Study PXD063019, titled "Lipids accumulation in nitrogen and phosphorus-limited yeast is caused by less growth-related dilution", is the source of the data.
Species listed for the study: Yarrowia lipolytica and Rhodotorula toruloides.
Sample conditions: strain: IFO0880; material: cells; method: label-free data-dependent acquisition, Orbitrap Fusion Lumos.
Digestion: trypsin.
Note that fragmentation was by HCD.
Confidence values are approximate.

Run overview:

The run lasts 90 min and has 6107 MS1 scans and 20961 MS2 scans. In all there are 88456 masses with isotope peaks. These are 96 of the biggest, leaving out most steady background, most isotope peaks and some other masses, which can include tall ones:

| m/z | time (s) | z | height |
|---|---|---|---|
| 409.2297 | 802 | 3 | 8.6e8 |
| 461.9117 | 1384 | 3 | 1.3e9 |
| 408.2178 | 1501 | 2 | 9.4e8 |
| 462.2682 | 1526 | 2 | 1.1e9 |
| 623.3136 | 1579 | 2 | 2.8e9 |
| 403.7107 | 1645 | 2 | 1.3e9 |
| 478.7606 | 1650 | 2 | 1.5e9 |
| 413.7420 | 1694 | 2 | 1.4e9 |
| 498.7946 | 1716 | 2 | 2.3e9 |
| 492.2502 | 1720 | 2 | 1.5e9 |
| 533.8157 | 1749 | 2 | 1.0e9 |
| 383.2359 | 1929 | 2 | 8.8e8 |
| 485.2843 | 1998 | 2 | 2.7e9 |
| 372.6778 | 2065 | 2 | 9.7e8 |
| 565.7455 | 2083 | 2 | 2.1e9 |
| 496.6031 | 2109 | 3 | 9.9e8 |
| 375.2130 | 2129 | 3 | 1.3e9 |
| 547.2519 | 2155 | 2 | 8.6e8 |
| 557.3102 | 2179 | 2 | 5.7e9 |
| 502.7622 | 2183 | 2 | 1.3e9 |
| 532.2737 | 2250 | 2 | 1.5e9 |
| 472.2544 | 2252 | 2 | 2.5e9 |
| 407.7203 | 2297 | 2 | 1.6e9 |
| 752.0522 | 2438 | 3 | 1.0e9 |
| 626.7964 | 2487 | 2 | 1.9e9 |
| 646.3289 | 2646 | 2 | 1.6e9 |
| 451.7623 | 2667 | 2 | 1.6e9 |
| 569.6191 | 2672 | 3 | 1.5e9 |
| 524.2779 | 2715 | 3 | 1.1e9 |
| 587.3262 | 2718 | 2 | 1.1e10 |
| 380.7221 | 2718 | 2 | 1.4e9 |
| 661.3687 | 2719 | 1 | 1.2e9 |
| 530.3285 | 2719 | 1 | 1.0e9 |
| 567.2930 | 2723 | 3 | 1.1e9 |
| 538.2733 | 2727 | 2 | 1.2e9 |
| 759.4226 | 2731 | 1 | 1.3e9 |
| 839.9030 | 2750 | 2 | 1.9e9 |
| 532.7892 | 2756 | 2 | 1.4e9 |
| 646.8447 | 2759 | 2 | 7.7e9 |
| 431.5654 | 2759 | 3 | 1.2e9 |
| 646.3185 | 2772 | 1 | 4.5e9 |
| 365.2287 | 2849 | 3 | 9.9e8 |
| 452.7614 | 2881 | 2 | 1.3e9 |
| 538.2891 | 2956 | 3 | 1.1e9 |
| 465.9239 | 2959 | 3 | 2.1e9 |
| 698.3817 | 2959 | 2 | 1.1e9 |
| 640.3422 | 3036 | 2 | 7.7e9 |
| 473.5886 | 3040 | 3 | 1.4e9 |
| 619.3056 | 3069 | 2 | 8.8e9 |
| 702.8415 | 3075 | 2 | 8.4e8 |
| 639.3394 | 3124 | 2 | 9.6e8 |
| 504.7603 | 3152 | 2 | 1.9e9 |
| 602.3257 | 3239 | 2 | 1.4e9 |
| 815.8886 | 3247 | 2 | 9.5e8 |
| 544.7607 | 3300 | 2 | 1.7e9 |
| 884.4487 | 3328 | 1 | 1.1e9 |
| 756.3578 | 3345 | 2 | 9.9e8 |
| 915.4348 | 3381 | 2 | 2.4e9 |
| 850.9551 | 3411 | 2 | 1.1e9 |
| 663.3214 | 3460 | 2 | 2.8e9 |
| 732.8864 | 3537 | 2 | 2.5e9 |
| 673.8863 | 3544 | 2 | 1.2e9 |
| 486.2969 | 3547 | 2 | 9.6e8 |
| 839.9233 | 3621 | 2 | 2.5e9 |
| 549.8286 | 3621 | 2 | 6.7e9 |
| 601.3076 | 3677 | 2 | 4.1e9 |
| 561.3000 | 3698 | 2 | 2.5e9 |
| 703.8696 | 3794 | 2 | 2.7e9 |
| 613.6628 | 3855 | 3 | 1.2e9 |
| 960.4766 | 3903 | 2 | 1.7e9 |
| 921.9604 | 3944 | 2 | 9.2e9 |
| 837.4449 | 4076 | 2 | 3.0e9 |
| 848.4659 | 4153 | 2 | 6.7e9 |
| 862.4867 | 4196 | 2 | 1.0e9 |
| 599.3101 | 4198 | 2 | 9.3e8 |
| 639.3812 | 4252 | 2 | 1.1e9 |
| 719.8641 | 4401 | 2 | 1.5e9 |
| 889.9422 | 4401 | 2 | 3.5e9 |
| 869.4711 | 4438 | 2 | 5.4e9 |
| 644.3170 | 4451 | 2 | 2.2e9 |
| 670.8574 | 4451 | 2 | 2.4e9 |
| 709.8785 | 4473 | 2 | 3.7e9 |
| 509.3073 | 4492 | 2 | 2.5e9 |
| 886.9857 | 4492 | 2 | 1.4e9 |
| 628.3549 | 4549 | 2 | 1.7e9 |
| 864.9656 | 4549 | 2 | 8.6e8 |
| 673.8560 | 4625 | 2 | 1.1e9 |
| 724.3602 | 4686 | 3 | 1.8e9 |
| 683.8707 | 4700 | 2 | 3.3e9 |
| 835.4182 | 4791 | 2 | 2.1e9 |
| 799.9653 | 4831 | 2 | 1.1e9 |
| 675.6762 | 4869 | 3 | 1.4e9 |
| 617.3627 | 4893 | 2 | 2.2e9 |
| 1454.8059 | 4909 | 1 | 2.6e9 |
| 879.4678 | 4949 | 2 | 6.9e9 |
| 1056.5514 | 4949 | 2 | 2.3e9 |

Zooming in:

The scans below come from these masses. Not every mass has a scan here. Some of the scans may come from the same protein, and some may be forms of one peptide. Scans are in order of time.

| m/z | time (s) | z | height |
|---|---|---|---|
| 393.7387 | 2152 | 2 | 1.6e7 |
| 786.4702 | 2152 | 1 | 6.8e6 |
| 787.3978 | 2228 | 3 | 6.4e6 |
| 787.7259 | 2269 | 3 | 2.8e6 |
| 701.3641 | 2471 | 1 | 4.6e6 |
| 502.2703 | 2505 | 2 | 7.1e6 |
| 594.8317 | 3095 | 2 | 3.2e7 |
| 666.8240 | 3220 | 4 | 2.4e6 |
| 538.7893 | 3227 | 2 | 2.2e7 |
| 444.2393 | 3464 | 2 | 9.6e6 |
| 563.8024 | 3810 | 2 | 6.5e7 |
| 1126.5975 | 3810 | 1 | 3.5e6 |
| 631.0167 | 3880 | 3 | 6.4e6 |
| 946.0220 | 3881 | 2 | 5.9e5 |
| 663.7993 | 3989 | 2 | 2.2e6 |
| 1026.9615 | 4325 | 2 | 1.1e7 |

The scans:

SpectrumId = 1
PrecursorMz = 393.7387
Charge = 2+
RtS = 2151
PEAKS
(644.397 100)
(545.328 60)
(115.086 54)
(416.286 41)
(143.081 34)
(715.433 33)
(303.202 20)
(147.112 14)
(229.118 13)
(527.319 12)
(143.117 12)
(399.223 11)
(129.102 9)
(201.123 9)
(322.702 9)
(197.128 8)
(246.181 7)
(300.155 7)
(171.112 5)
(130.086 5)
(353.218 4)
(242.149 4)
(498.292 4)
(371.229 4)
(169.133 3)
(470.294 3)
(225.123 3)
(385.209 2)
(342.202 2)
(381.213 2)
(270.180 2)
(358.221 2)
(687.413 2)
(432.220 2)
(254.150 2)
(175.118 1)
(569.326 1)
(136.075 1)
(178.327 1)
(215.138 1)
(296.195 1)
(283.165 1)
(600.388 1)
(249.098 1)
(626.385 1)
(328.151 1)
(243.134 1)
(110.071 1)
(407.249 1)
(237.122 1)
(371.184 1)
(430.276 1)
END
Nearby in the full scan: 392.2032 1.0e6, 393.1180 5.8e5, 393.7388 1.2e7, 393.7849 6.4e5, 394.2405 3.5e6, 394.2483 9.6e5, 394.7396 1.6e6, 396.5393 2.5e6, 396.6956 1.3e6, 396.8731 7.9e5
Best hit: AAVELGVK
Chance of being right: 99%
From: 6,7-dimethyl-8-ribityllumazine synthase (Rt10032_c06g2597, A0A511KDX7)
Annotated peaks: 147.11 = y(1), 246.18 = y(2), 303.20 = y(3), 416.29 = y(4), 545.33 = y(5), 644.40 = y(6), 322.70 = y(6)++, 715.43 = y(7), 358.22 = y(7)++, 143.08 = b(2), 242.15 = b(3), 129.10 = y(1)-H2O, 130.09 = y(1)-NH3, 527.32 = y(5)-H2O, 626.39 = y(6)-H2O, 115.09 = a(2), 143.12 = int AV-CO, 171.11 = int AV, 201.12 = int VE-CO, 215.14 = int EL-CO, 225.12 = int EL-H2O, 229.12 = int VE, 243.13 = int EL, 270.18 = int LGV, 300.16 = int AVE, 342.20 = int VEL, 399.22 = int VELG

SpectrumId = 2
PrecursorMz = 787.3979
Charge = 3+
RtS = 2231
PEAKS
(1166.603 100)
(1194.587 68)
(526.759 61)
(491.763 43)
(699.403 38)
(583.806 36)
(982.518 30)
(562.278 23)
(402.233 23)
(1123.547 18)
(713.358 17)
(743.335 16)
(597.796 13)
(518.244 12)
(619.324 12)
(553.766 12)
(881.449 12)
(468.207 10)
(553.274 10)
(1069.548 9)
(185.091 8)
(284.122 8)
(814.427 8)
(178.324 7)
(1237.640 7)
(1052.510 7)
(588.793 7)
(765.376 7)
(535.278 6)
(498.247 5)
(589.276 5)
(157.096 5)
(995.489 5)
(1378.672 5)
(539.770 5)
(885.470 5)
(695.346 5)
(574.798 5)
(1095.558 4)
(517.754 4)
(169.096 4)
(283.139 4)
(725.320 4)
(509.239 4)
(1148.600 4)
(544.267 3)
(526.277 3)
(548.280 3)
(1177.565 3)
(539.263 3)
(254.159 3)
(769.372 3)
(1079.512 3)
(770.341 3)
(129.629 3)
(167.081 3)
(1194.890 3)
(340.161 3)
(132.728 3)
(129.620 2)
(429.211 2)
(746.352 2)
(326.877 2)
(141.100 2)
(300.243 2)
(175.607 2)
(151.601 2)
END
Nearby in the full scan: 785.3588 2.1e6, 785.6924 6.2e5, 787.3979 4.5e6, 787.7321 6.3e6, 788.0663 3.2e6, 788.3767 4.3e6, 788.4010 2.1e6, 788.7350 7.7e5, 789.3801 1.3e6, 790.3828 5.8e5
Best hit: RPSPSSTPANGAAPSPADPSLPASK
Chance of being right: 99%
From: Uncharacterized protein (FGENESH: predicted gene_11.93, A0A0K3CRA7)
Annotated peaks: 402.23 = y(4), 699.40 = y(7), 814.43 = y(8), 885.47 = y(9), 982.52 = y(10), 491.76 = y(10)++, 1069.55 = y(11), 535.28 = y(11)++, 1166.60 = y(12), 583.81 = y(12)++, 1237.64 = y(13), 619.32 = y(13)++, 254.16 = b(2), 713.36 = b(7), 881.45 = b(9), 995.49 = b(10), 498.25 = b(10)++, 1052.51 = b(11), 526.76 = b(11)++, 1123.55 = b(12), 562.28 = b(12)++, 1194.59 = b(13), 597.80 = b(13)++, 1378.67 = b(15), 526.28 = y(11)-H2O++, 1148.60 = y(12)-H2O, 574.80 = y(12)-H2O++, 695.35 = b(7)-H2O, 517.75 = b(11)-H2O++, 518.24 = b(11)-NH3++, 553.27 = b(12)-H2O++, 553.77 = b(12)-NH3++, 1177.57 = b(13)-NH3, 588.79 = b(13)-H2O++, 589.28 = b(13)-NH3++, 765.38 = b(17)-NH3++, 1095.56 = a(12), 141.10 = int PA-CO, 157.10 = int PS-CO, 167.08 = int PS-H2O, 169.10 = int PA, 185.09 = int PS, 283.14 = int PAN, 284.12 = int PAD, 340.16 = int PANG, 468.21 = int PSPAD

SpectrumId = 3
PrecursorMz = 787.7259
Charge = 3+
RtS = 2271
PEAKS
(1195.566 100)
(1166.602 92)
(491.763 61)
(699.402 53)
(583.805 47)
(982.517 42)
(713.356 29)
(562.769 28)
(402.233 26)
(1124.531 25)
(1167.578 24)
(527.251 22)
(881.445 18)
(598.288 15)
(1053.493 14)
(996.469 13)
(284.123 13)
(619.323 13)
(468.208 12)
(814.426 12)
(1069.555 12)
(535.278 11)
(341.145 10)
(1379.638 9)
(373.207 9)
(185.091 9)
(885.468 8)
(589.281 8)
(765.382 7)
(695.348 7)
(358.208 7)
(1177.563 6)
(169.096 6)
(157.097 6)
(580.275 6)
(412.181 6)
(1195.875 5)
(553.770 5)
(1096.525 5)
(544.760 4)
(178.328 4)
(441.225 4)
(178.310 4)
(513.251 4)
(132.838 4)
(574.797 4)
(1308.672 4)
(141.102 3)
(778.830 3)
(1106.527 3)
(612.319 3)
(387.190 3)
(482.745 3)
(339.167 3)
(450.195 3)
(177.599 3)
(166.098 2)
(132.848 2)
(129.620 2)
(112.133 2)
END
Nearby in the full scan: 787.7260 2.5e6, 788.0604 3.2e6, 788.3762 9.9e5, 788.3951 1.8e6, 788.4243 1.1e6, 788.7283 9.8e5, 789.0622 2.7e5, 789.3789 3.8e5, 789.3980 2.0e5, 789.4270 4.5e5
Compared with scan 2, this peptide measures about 0.98 Da heavier. Shared peaks include that scan's y(9), y(10), y(10)++, y(11), y(11)++, y(12), y(12)++ and y(13)++. Moved by the same mass, divided by the ion's charge: scan 2's b(10) to 996.47, b(11) to 1053.49, b(11)++ to 527.25, b(12) to 1124.53, b(12)++ to 562.77.
Best hit: RPSPSSTPAN(+0.98)GAAPSPADPSLPASK
Chance of being right: 99%
From: Uncharacterized protein (FGENESH: predicted gene_11.93, A0A0K3CRA7)
Annotated peaks: 402.23 = y(4), 699.40 = y(7), 814.43 = y(8), 885.47 = y(9), 982.52 = y(10), 491.76 = y(10)++, 1069.56 = y(11), 535.28 = y(11)++, 1166.60 = y(12), 583.81 = y(12)++, 619.32 = y(13)++, 1308.67 = y(14), 713.36 = b(7), 881.45 = b(9), 441.23 = b(9)++, 996.47 = b(10), 1053.49 = b(11), 527.25 = b(11)++, 1124.53 = b(12), 562.77 = b(12)++, 1195.57 = b(13), 598.29 = b(13)++, 574.80 = y(12)-H2O++, 695.35 = b(7)-H2O, 1106.53 = b(12)-H2O, 1177.56 = b(13)-H2O, 589.28 = b(13)-H2O++, 1167.58 = a(13), 141.10 = int PA-CO, 157.10 = int PS-CO, 169.10 = int PA, 185.09 = int PS, 284.12 = int PAN(+0.98), 341.15 = int PAN(+0.98)G, 412.18 = int PAN(+0.98)GA, 468.21 = int PSPAD

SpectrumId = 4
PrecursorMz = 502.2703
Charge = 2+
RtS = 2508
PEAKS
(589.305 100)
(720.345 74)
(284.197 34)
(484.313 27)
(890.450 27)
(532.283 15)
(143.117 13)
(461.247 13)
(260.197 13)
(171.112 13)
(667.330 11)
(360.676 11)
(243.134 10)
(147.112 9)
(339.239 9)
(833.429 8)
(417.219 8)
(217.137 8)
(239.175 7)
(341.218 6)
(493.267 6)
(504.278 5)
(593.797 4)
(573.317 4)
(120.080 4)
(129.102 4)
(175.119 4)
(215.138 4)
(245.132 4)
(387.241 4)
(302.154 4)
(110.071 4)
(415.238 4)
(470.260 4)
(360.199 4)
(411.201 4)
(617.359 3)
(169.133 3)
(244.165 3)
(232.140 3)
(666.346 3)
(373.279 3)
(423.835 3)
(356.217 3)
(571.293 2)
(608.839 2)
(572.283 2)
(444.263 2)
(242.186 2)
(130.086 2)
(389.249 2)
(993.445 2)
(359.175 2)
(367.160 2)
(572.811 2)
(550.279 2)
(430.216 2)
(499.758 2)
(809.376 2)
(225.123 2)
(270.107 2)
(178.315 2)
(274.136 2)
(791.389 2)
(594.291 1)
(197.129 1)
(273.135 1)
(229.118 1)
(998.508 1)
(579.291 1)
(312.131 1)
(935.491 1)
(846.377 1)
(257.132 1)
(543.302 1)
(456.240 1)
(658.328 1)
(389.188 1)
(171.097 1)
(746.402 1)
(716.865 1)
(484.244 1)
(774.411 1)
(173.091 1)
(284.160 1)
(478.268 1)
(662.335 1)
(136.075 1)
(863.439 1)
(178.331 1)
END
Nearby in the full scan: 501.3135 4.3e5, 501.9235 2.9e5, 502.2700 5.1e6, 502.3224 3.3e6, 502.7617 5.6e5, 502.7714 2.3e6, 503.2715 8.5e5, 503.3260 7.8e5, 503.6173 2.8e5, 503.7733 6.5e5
Best hit: LGLMGATQGR
Chance of being right: 99%
From: Peroxisomal membrane protein PEX16 (RHTO0S_04e09406g, A0A061AQE0)
Annotated peaks: 175.12 = y(1), 232.14 = y(2), 360.20 = y(3), 461.25 = y(4), 532.28 = y(5), 589.31 = y(6), 720.35 = y(7), 360.68 = y(7)++, 833.43 = y(8), 417.22 = y(8)++, 890.45 = y(9), 171.11 = b(2), 284.20 = b(3), 415.24 = b(4), 571.29 = y(6)-H2O, 572.28 = y(6)-NH3, 143.12 = a(2), 387.24 = a(4), 493.27 = precursor-H2O++, 173.09 = int AT, 217.14 = int LM-CO, 245.13 = int LM, 302.15 = int GLM, 359.18 = int GLMG

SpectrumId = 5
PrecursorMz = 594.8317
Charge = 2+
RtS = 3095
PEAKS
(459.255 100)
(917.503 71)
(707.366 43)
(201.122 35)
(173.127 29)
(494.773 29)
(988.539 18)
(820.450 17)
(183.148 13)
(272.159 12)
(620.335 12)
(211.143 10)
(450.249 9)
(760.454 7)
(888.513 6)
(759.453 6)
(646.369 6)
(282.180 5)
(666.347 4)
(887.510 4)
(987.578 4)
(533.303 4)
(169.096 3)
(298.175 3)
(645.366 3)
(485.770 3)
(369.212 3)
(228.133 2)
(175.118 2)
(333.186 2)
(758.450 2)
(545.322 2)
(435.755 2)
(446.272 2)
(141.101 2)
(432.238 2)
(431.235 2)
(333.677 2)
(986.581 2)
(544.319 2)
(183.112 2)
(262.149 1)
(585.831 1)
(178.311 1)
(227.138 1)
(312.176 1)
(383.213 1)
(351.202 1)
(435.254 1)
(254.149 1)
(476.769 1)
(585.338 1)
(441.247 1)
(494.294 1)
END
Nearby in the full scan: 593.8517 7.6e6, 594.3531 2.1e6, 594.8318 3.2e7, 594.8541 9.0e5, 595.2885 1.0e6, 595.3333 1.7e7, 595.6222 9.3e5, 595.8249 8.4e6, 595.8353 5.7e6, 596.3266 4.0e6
Best hit: SLAPLSSSLASR
Chance of being right: 99%
From: BY PROTMAP: gi|472587362|gb|EMS24861.1| cellular morphogenesis-related protein [Rhodosporidium toruloides NP11] gi|647401291|emb|CDR47422.1| RHTO0S14e03532g1_1 [Rhodosporidium toruloides] (FGENESH: predicted gene_2.645, A0A0K3CAP3)
Annotated peaks: 175.12 = y(1), 262.15 = y(2), 333.19 = y(3), 446.27 = y(4), 533.30 = y(5), 620.34 = y(6), 707.37 = y(7), 820.45 = y(8), 917.50 = y(9), 459.26 = y(9)++, 988.54 = y(10), 494.77 = y(10)++, 201.12 = b(2), 272.16 = b(3), 369.21 = b(4), 450.25 = y(9)-H2O++, 485.77 = y(10)-H2O++, 183.11 = b(2)-H2O, 254.15 = b(3)-H2O, 351.20 = b(4)-H2O, 173.13 = a(2), 585.83 = precursor-H2O++, 141.10 = int AP-CO, 169.10 = int AP, 183.15 = int PL-CO, 211.14 = int PL, 282.18 = int LAP, 298.18 = int PLS

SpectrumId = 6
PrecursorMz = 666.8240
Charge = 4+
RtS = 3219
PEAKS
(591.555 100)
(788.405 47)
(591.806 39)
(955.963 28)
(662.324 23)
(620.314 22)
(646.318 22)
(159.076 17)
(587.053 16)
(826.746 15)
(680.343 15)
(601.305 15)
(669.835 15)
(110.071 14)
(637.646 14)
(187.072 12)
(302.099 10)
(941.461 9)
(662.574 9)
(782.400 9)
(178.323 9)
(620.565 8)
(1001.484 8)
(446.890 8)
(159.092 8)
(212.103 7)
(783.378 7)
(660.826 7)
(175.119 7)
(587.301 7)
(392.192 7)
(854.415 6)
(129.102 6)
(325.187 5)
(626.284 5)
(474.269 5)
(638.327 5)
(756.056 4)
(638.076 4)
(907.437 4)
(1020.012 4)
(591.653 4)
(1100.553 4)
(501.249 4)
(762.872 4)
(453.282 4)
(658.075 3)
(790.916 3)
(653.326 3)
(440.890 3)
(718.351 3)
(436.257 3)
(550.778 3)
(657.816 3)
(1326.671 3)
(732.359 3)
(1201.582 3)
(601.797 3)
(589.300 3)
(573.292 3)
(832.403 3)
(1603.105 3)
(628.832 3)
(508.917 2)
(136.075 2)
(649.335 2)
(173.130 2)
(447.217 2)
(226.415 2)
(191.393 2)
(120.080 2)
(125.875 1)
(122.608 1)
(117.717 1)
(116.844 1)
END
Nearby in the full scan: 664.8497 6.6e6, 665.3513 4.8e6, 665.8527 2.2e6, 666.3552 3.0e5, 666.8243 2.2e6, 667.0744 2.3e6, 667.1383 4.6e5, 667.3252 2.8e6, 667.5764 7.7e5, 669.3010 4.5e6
Best hit: DADPNLKPTTSWHTVFAHGDAVER
Chance of being right: 99%
From: BY PROTMAP: gi|472586806|gb|EMS24325.1| single-strand binding protein [Rhodosporidium toruloides NP11] gi|647398218|emb|CDR41908.1| RHTO0S06e07712g1_1 [Rhodosporidium toruloides] (FGENESH: predicted gene_3.489, A0A0K3CC30)
Annotated peaks: 175.12 = y(1), 474.27 = y(4), 589.30 = y(5), 646.32 = y(6), 783.38 = y(7), 392.19 = y(7)++, 854.42 = y(8), 1001.48 = y(9), 501.25 = y(9)++, 1100.55 = y(10), 550.78 = y(10)++, 601.31 = y(11)++, 669.84 = y(12)++, 446.89 = y(12)+++, 762.87 = y(13)++, 508.92 = y(13)+++, 907.44 = y(16)++, 955.96 = y(17)++, 637.65 = y(17)+++, 1020.01 = y(18)++, 680.34 = y(18)+++, 756.06 = y(20)+++, 788.41 = y(21)+++, 591.56 = y(21)++++, 826.75 = y(22)+++, 620.31 = y(22)++++, 638.08 = y(23)++++, 187.07 = b(2), 302.10 = b(3), 626.28 = b(6), 732.36 = b(13)++, 832.40 = b(15)++, 941.46 = b(17)++, 660.83 = y(12)-H2O++, 159.08 = a(2), 662.32 = precursor-H2O++++, 662.57 = precursor-NH3++++, 212.10 = int PN, 325.19 = int PNL, 453.28 = int PNLK, 110.07 = Imm-H, 120.08 = Imm-F, 159.09 = Imm-W, 591.81 = y(21)++++ isotope, 620.57 = y(22)++++ isotope, 638.33 = y(23)++++ isotope

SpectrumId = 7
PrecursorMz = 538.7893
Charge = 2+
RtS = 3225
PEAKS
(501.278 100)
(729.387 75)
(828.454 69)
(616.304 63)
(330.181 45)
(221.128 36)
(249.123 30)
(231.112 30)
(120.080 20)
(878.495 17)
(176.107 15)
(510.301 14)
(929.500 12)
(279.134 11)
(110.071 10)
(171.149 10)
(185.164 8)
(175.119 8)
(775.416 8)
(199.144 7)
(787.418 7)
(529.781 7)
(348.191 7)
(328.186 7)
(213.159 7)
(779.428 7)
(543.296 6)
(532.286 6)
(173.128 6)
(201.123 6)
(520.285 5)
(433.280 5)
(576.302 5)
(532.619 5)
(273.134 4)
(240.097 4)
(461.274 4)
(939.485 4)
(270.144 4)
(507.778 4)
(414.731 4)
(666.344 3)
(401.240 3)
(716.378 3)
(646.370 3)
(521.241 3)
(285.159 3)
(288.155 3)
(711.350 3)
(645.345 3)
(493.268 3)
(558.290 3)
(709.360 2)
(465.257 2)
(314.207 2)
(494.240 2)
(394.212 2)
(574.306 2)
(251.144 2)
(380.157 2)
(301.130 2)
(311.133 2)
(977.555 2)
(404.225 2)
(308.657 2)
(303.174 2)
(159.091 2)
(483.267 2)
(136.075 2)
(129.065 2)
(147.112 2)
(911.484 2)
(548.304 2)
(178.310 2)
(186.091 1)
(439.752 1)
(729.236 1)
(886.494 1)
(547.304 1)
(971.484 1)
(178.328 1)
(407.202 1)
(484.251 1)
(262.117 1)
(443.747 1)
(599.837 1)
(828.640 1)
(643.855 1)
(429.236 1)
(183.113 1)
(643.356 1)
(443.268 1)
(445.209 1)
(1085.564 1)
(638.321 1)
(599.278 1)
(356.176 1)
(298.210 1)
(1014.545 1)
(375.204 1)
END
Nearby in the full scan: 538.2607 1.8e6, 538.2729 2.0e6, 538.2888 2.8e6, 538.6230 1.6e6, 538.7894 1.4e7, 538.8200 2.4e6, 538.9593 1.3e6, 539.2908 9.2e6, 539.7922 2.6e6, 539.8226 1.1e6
Best hit: FTVLDPTGAR
Chance of being right: 99%
From: T-cell immunomodulatory protein TIP C2 domain-containing protein (FGENESH: predicted gene_7.96, A0A0K3CH51)
Annotated peaks: 175.12 = y(1), 303.17 = y(3), 404.23 = y(4), 501.28 = y(5), 251.14 = y(5)++, 616.30 = y(6), 308.66 = y(6)++, 729.39 = y(7), 828.45 = y(8), 414.73 = y(8)++, 929.50 = y(9), 465.26 = y(9)++, 249.12 = b(2), 348.19 = b(3), 461.27 = b(4), 576.30 = b(5), 483.27 = y(5)-H2O, 484.25 = y(5)-NH3, 599.28 = y(6)-NH3, 911.48 = y(9)-H2O, 231.11 = b(2)-H2O, 330.18 = b(3)-H2O, 443.27 = b(4)-H2O, 558.29 = b(5)-H2O, 221.13 = a(2), 433.28 = a(4), 548.30 = a(5), 529.78 = precursor-H2O++, 129.07 = int GA, 173.13 = int TV-CO, 183.11 = int TV-H2O, 185.16 = int VL-CO, 201.12 = int TV, 213.16 = int VL, 314.21 = int TVL, 328.19 = int VLD, 429.24 = int TVLD, 120.08 = Imm-F

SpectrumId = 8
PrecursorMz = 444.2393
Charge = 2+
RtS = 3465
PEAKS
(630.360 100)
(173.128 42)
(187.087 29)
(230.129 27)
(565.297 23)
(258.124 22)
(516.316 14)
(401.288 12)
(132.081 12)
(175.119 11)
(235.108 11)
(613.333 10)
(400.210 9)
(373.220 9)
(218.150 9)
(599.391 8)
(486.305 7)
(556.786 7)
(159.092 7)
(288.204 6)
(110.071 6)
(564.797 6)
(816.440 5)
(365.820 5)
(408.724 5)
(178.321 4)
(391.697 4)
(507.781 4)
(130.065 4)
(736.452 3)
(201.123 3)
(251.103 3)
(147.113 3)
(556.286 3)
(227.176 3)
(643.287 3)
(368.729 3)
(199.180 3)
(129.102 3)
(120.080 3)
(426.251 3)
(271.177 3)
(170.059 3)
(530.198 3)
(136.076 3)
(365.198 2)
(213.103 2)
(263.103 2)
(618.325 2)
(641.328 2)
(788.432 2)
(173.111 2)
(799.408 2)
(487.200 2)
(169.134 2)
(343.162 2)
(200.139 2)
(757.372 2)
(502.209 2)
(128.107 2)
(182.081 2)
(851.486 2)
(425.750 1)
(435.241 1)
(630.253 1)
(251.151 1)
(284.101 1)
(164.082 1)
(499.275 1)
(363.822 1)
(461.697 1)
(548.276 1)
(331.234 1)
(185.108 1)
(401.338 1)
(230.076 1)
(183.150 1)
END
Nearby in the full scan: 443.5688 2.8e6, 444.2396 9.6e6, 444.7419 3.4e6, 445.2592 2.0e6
Best hit: AWNDILR
Chance of being right: 99%
From: Proteophosphoglycan ppg4 (AAT19DRAFT_16748, A0A2T0A476)
Annotated peaks: 175.12 = y(1), 288.20 = y(2), 401.29 = y(3), 516.32 = y(4), 630.36 = y(5), 816.44 = y(6), 408.72 = y(6)++, 258.12 = b(2), 487.20 = b(4), 271.18 = y(2)-NH3, 613.33 = y(5)-NH3, 799.41 = y(6)-NH3, 400.21 = y(6)-NH3++, 230.13 = a(2), 435.24 = precursor-H2O++, 199.18 = int IL-CO, 227.18 = int IL, 230.08 = int ND, 343.16 = int NDI, 159.09 = Imm-W

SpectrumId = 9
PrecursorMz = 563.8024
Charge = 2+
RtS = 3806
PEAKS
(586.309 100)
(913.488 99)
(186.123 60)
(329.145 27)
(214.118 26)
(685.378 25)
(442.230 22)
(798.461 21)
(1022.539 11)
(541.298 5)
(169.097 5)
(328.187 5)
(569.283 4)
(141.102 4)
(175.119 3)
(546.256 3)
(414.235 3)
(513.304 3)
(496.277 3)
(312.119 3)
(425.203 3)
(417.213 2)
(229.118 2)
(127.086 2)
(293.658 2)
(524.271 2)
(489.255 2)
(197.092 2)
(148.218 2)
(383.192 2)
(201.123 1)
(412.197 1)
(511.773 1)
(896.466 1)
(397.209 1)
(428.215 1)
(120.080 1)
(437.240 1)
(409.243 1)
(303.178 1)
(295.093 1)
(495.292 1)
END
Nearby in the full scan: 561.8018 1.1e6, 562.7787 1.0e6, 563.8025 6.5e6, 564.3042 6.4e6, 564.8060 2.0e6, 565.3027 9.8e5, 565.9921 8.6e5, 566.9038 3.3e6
Best hit: NVDLVPWQR
Chance of being right: 99%
From: Phosphoacetylglucosamine mutase (AAT19DRAFT_12965, A0A2T0AD76)
Annotated peaks: 175.12 = y(1), 303.18 = y(2), 489.26 = y(3), 586.31 = y(4), 293.66 = y(4)++, 685.38 = y(5), 798.46 = y(6), 913.49 = y(7), 214.12 = b(2), 329.15 = b(3), 442.23 = b(4), 541.30 = b(5), 569.28 = y(4)-NH3, 896.47 = y(7)-NH3, 197.09 = b(2)-NH3, 312.12 = b(3)-NH3, 425.20 = b(4)-NH3, 524.27 = b(5)-NH3, 186.12 = a(2), 414.24 = a(4), 513.30 = a(5), 201.12 = int DL-CO, 229.12 = int DL, 328.19 = int VDL, 412.20 = int PWQ

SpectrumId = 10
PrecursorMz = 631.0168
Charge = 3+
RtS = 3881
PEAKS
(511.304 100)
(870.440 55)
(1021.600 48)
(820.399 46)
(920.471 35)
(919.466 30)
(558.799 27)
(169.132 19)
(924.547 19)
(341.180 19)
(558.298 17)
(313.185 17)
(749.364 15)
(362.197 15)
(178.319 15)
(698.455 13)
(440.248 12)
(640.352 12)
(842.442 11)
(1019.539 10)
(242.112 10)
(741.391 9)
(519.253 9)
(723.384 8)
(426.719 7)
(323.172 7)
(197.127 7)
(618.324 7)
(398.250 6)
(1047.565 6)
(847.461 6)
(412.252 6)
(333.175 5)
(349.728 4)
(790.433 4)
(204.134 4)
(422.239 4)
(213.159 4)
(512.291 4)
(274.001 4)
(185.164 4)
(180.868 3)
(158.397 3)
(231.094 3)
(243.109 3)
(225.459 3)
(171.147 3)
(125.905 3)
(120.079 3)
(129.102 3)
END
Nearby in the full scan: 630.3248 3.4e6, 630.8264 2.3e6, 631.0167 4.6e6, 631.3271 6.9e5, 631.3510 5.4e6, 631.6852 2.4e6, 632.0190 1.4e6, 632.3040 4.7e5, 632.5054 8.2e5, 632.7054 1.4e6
Best hit: RAAVGGQTEPPEPLSLLR
Chance of being right: 90%
From: Uncharacterized protein (FGENESH: predicted gene_11.93, A0A0K3CRA7)
Annotated peaks: 698.46 = y(6), 349.73 = y(6)++, 924.55 = y(8), 1021.60 = y(9), 511.30 = y(9)++, 398.25 = b(4), 512.29 = b(6), 640.35 = b(7), 741.39 = b(8), 870.44 = b(9), 723.38 = b(8)-H2O, 362.20 = b(8)-H2O++, 426.72 = b(9)-H2O++, 842.44 = a(9), 243.11 = int GGQ

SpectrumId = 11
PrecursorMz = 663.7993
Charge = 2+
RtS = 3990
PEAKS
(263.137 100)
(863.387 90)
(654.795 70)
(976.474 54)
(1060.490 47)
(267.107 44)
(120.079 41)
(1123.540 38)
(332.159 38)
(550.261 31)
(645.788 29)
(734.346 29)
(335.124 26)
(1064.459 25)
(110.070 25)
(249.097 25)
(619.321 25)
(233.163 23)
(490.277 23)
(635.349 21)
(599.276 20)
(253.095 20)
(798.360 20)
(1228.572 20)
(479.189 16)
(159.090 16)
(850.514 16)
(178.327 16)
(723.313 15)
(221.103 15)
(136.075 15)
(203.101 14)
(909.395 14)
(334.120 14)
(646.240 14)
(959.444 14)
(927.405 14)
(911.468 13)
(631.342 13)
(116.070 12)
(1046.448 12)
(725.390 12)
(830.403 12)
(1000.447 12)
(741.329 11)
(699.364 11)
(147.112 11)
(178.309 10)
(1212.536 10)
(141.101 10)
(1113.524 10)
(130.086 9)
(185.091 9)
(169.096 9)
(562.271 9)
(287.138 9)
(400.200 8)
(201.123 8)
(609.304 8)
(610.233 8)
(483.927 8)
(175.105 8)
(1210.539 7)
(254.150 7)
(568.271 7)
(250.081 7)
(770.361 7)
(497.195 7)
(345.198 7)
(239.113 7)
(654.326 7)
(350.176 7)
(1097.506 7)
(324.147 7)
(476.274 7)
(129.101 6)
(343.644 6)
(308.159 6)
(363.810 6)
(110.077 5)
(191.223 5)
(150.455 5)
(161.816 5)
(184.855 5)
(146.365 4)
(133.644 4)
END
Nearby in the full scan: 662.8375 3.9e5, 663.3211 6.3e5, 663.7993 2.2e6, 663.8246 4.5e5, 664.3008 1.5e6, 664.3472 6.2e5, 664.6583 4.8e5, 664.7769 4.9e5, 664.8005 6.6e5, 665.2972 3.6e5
Best hit: EHTEMLWHPF
Chance of being right: 99%
From: Proteophosphoglycan ppg4 (AAT19DRAFT_16748, A0A2T0A476)
Annotated peaks: 263.14 = y(2), 400.20 = y(3), 699.36 = y(5), 830.40 = y(6), 959.44 = y(7), 1060.49 = y(8), 599.28 = y(9)++, 267.11 = b(2), 497.20 = b(4), 741.33 = b(6), 927.41 = b(7), 1064.46 = b(8), 249.10 = b(2)-H2O, 479.19 = b(4)-H2O, 610.23 = b(5)-H2O, 723.31 = b(6)-H2O, 909.40 = b(7)-H2O, 1046.45 = b(8)-H2O, 239.11 = a(2), 654.80 = precursor-H2O++, 568.27 = int MLWH, 110.07 = Imm-H, 120.08 = Imm-F, 159.09 = Imm-W

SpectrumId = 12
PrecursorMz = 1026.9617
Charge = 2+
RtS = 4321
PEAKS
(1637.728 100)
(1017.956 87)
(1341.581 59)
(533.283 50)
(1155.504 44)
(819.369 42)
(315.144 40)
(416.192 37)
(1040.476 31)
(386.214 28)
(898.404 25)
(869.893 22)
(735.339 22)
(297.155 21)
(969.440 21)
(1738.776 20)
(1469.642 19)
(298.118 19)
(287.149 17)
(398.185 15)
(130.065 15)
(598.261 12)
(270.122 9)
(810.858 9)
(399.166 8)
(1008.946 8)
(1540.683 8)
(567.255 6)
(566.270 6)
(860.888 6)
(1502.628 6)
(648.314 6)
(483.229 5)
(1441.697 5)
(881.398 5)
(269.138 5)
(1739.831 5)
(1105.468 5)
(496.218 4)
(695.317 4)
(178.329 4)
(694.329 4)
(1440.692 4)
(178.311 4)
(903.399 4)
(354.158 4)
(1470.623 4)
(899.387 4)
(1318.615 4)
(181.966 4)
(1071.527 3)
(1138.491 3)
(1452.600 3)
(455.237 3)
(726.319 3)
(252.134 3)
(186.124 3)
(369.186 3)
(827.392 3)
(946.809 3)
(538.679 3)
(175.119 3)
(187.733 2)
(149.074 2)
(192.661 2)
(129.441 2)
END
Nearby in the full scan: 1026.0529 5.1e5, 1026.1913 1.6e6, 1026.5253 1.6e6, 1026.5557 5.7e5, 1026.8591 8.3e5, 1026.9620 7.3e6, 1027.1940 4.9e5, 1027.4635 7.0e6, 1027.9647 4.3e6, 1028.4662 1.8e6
Best hit: QWTPAQWDAAYSDFPNR
Chance of being right: 99%
From: Phosphoacetylglucosamine mutase (AAT19DRAFT_12965, A0A2T0AD76)
Annotated peaks: 175.12 = y(1), 386.21 = y(3), 533.28 = y(4), 648.31 = y(5), 735.34 = y(6), 969.44 = y(8), 1040.48 = y(9), 1341.58 = y(11), 1469.64 = y(12), 1540.68 = y(13), 1637.73 = y(14), 819.37 = y(14)++, 1738.78 = y(15), 869.89 = y(15)++, 315.14 = b(2), 416.19 = b(3), 369.19 = y(3)-NH3, 726.32 = y(12)-H2O++, 810.86 = y(14)-NH3++, 860.89 = y(15)-H2O++, 298.12 = b(2)-NH3, 398.19 = b(3)-H2O, 399.17 = b(3)-NH3, 496.22 = b(4)-NH3, 566.27 = b(5)-H2O, 567.26 = b(5)-NH3, 694.33 = b(6)-H2O, 695.32 = b(6)-NH3, 881.40 = b(7)-NH3, 1138.49 = b(10)-NH3, 1502.63 = b(13)-H2O, 287.15 = a(2), 1017.96 = precursor-H2O++, 297.16 = int PAQ, 598.26 = int PAQWD

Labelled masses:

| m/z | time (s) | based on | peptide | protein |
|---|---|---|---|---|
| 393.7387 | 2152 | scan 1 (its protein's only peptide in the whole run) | AAVELGVK | 6,7-dimethyl-8-ribityllumazine synthase (A0A511KDX7) (rests on one peptide) |
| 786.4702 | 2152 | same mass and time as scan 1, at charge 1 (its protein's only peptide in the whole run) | AAVELGVK | 6,7-dimethyl-8-ribityllumazine synthase (A0A511KDX7) (rests on one peptide) |
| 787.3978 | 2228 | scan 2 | RPSPSSTPANGAAPSPADPSLPASK | Uncharacterized protein (A0A0K3CRA7) |
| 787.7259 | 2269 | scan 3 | RPSPSSTPAN(+0.98)GAAPSPADPSLPASK | Uncharacterized protein (A0A0K3CRA7) |
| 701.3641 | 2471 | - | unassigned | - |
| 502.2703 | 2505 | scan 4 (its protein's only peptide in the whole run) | LGLMGATQGR | Peroxisomal membrane protein PEX16 (A0A061AQE0) (rests on one peptide) |
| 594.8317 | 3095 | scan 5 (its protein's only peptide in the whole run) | SLAPLSSSLASR | BY PROTMAP: gi|472587362|gb|EMS24861.1| cellular morphogenesis-related protein [Rhodosporidium toruloides NP11] gi|647401291|emb|CDR47422.1| RHTO0S14e03532g1_1 [Rhodosporidium toruloides] (A0A0K3CAP3) (rests on one peptide) |
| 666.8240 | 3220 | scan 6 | DADPNLKPTTSWHTVFAHGDAVER | BY PROTMAP: gi|472586806|gb|EMS24325.1| single-strand binding protein [Rhodosporidium toruloides NP11] gi|647398218|emb|CDR41908.1| RHTO0S06e07712g1_1 [Rhodosporidium toruloides] (A0A0K3CC30) |
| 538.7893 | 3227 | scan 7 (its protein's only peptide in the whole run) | FTVLDPTGAR | T-cell immunomodulatory protein TIP C2 domain-containing protein (A0A0K3CH51) (rests on one peptide) |
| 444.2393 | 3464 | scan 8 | AWNDILR | Proteophosphoglycan ppg4 (A0A2T0A476) |
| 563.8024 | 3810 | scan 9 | NVDLVPWQR | Phosphoacetylglucosamine mutase (A0A2T0AD76) |
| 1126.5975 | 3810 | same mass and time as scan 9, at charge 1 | NVDLVPWQR | Phosphoacetylglucosamine mutase (A0A2T0AD76) |
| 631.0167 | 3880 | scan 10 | RAAVGGQTEPPEPLSLLR | Uncharacterized protein (A0A0K3CRA7) |
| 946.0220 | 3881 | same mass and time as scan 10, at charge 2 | RAAVGGQTEPPEPLSLLR | Uncharacterized protein (A0A0K3CRA7) |
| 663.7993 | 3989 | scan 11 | EHTEMLWHPF | Proteophosphoglycan ppg4 (A0A2T0A476) |
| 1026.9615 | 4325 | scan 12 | QWTPAQWDAAYSDFPNR | Phosphoacetylglucosamine mutase (A0A2T0AD76) |

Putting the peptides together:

- Scans 2, 3 and 10: 2 peptides of Uncharacterized protein (FGENESH: predicted gene_11.93, A0A0K3CRA7). These scans cover residues 9-33 and 300-317 of its 635 residues.
- Scans 8 and 11: 2 peptides of Proteophosphoglycan ppg4 (AAT19DRAFT_16748, A0A2T0A476). These scans cover residues 589-595 and 1460-1469 of its 1576 residues.
- Scans 9 and 12: 2 peptides of Phosphoacetylglucosamine mutase (AAT19DRAFT_12965, A0A2T0AD76). These scans cover residues 269-277 and 439-455 of its 547 residues.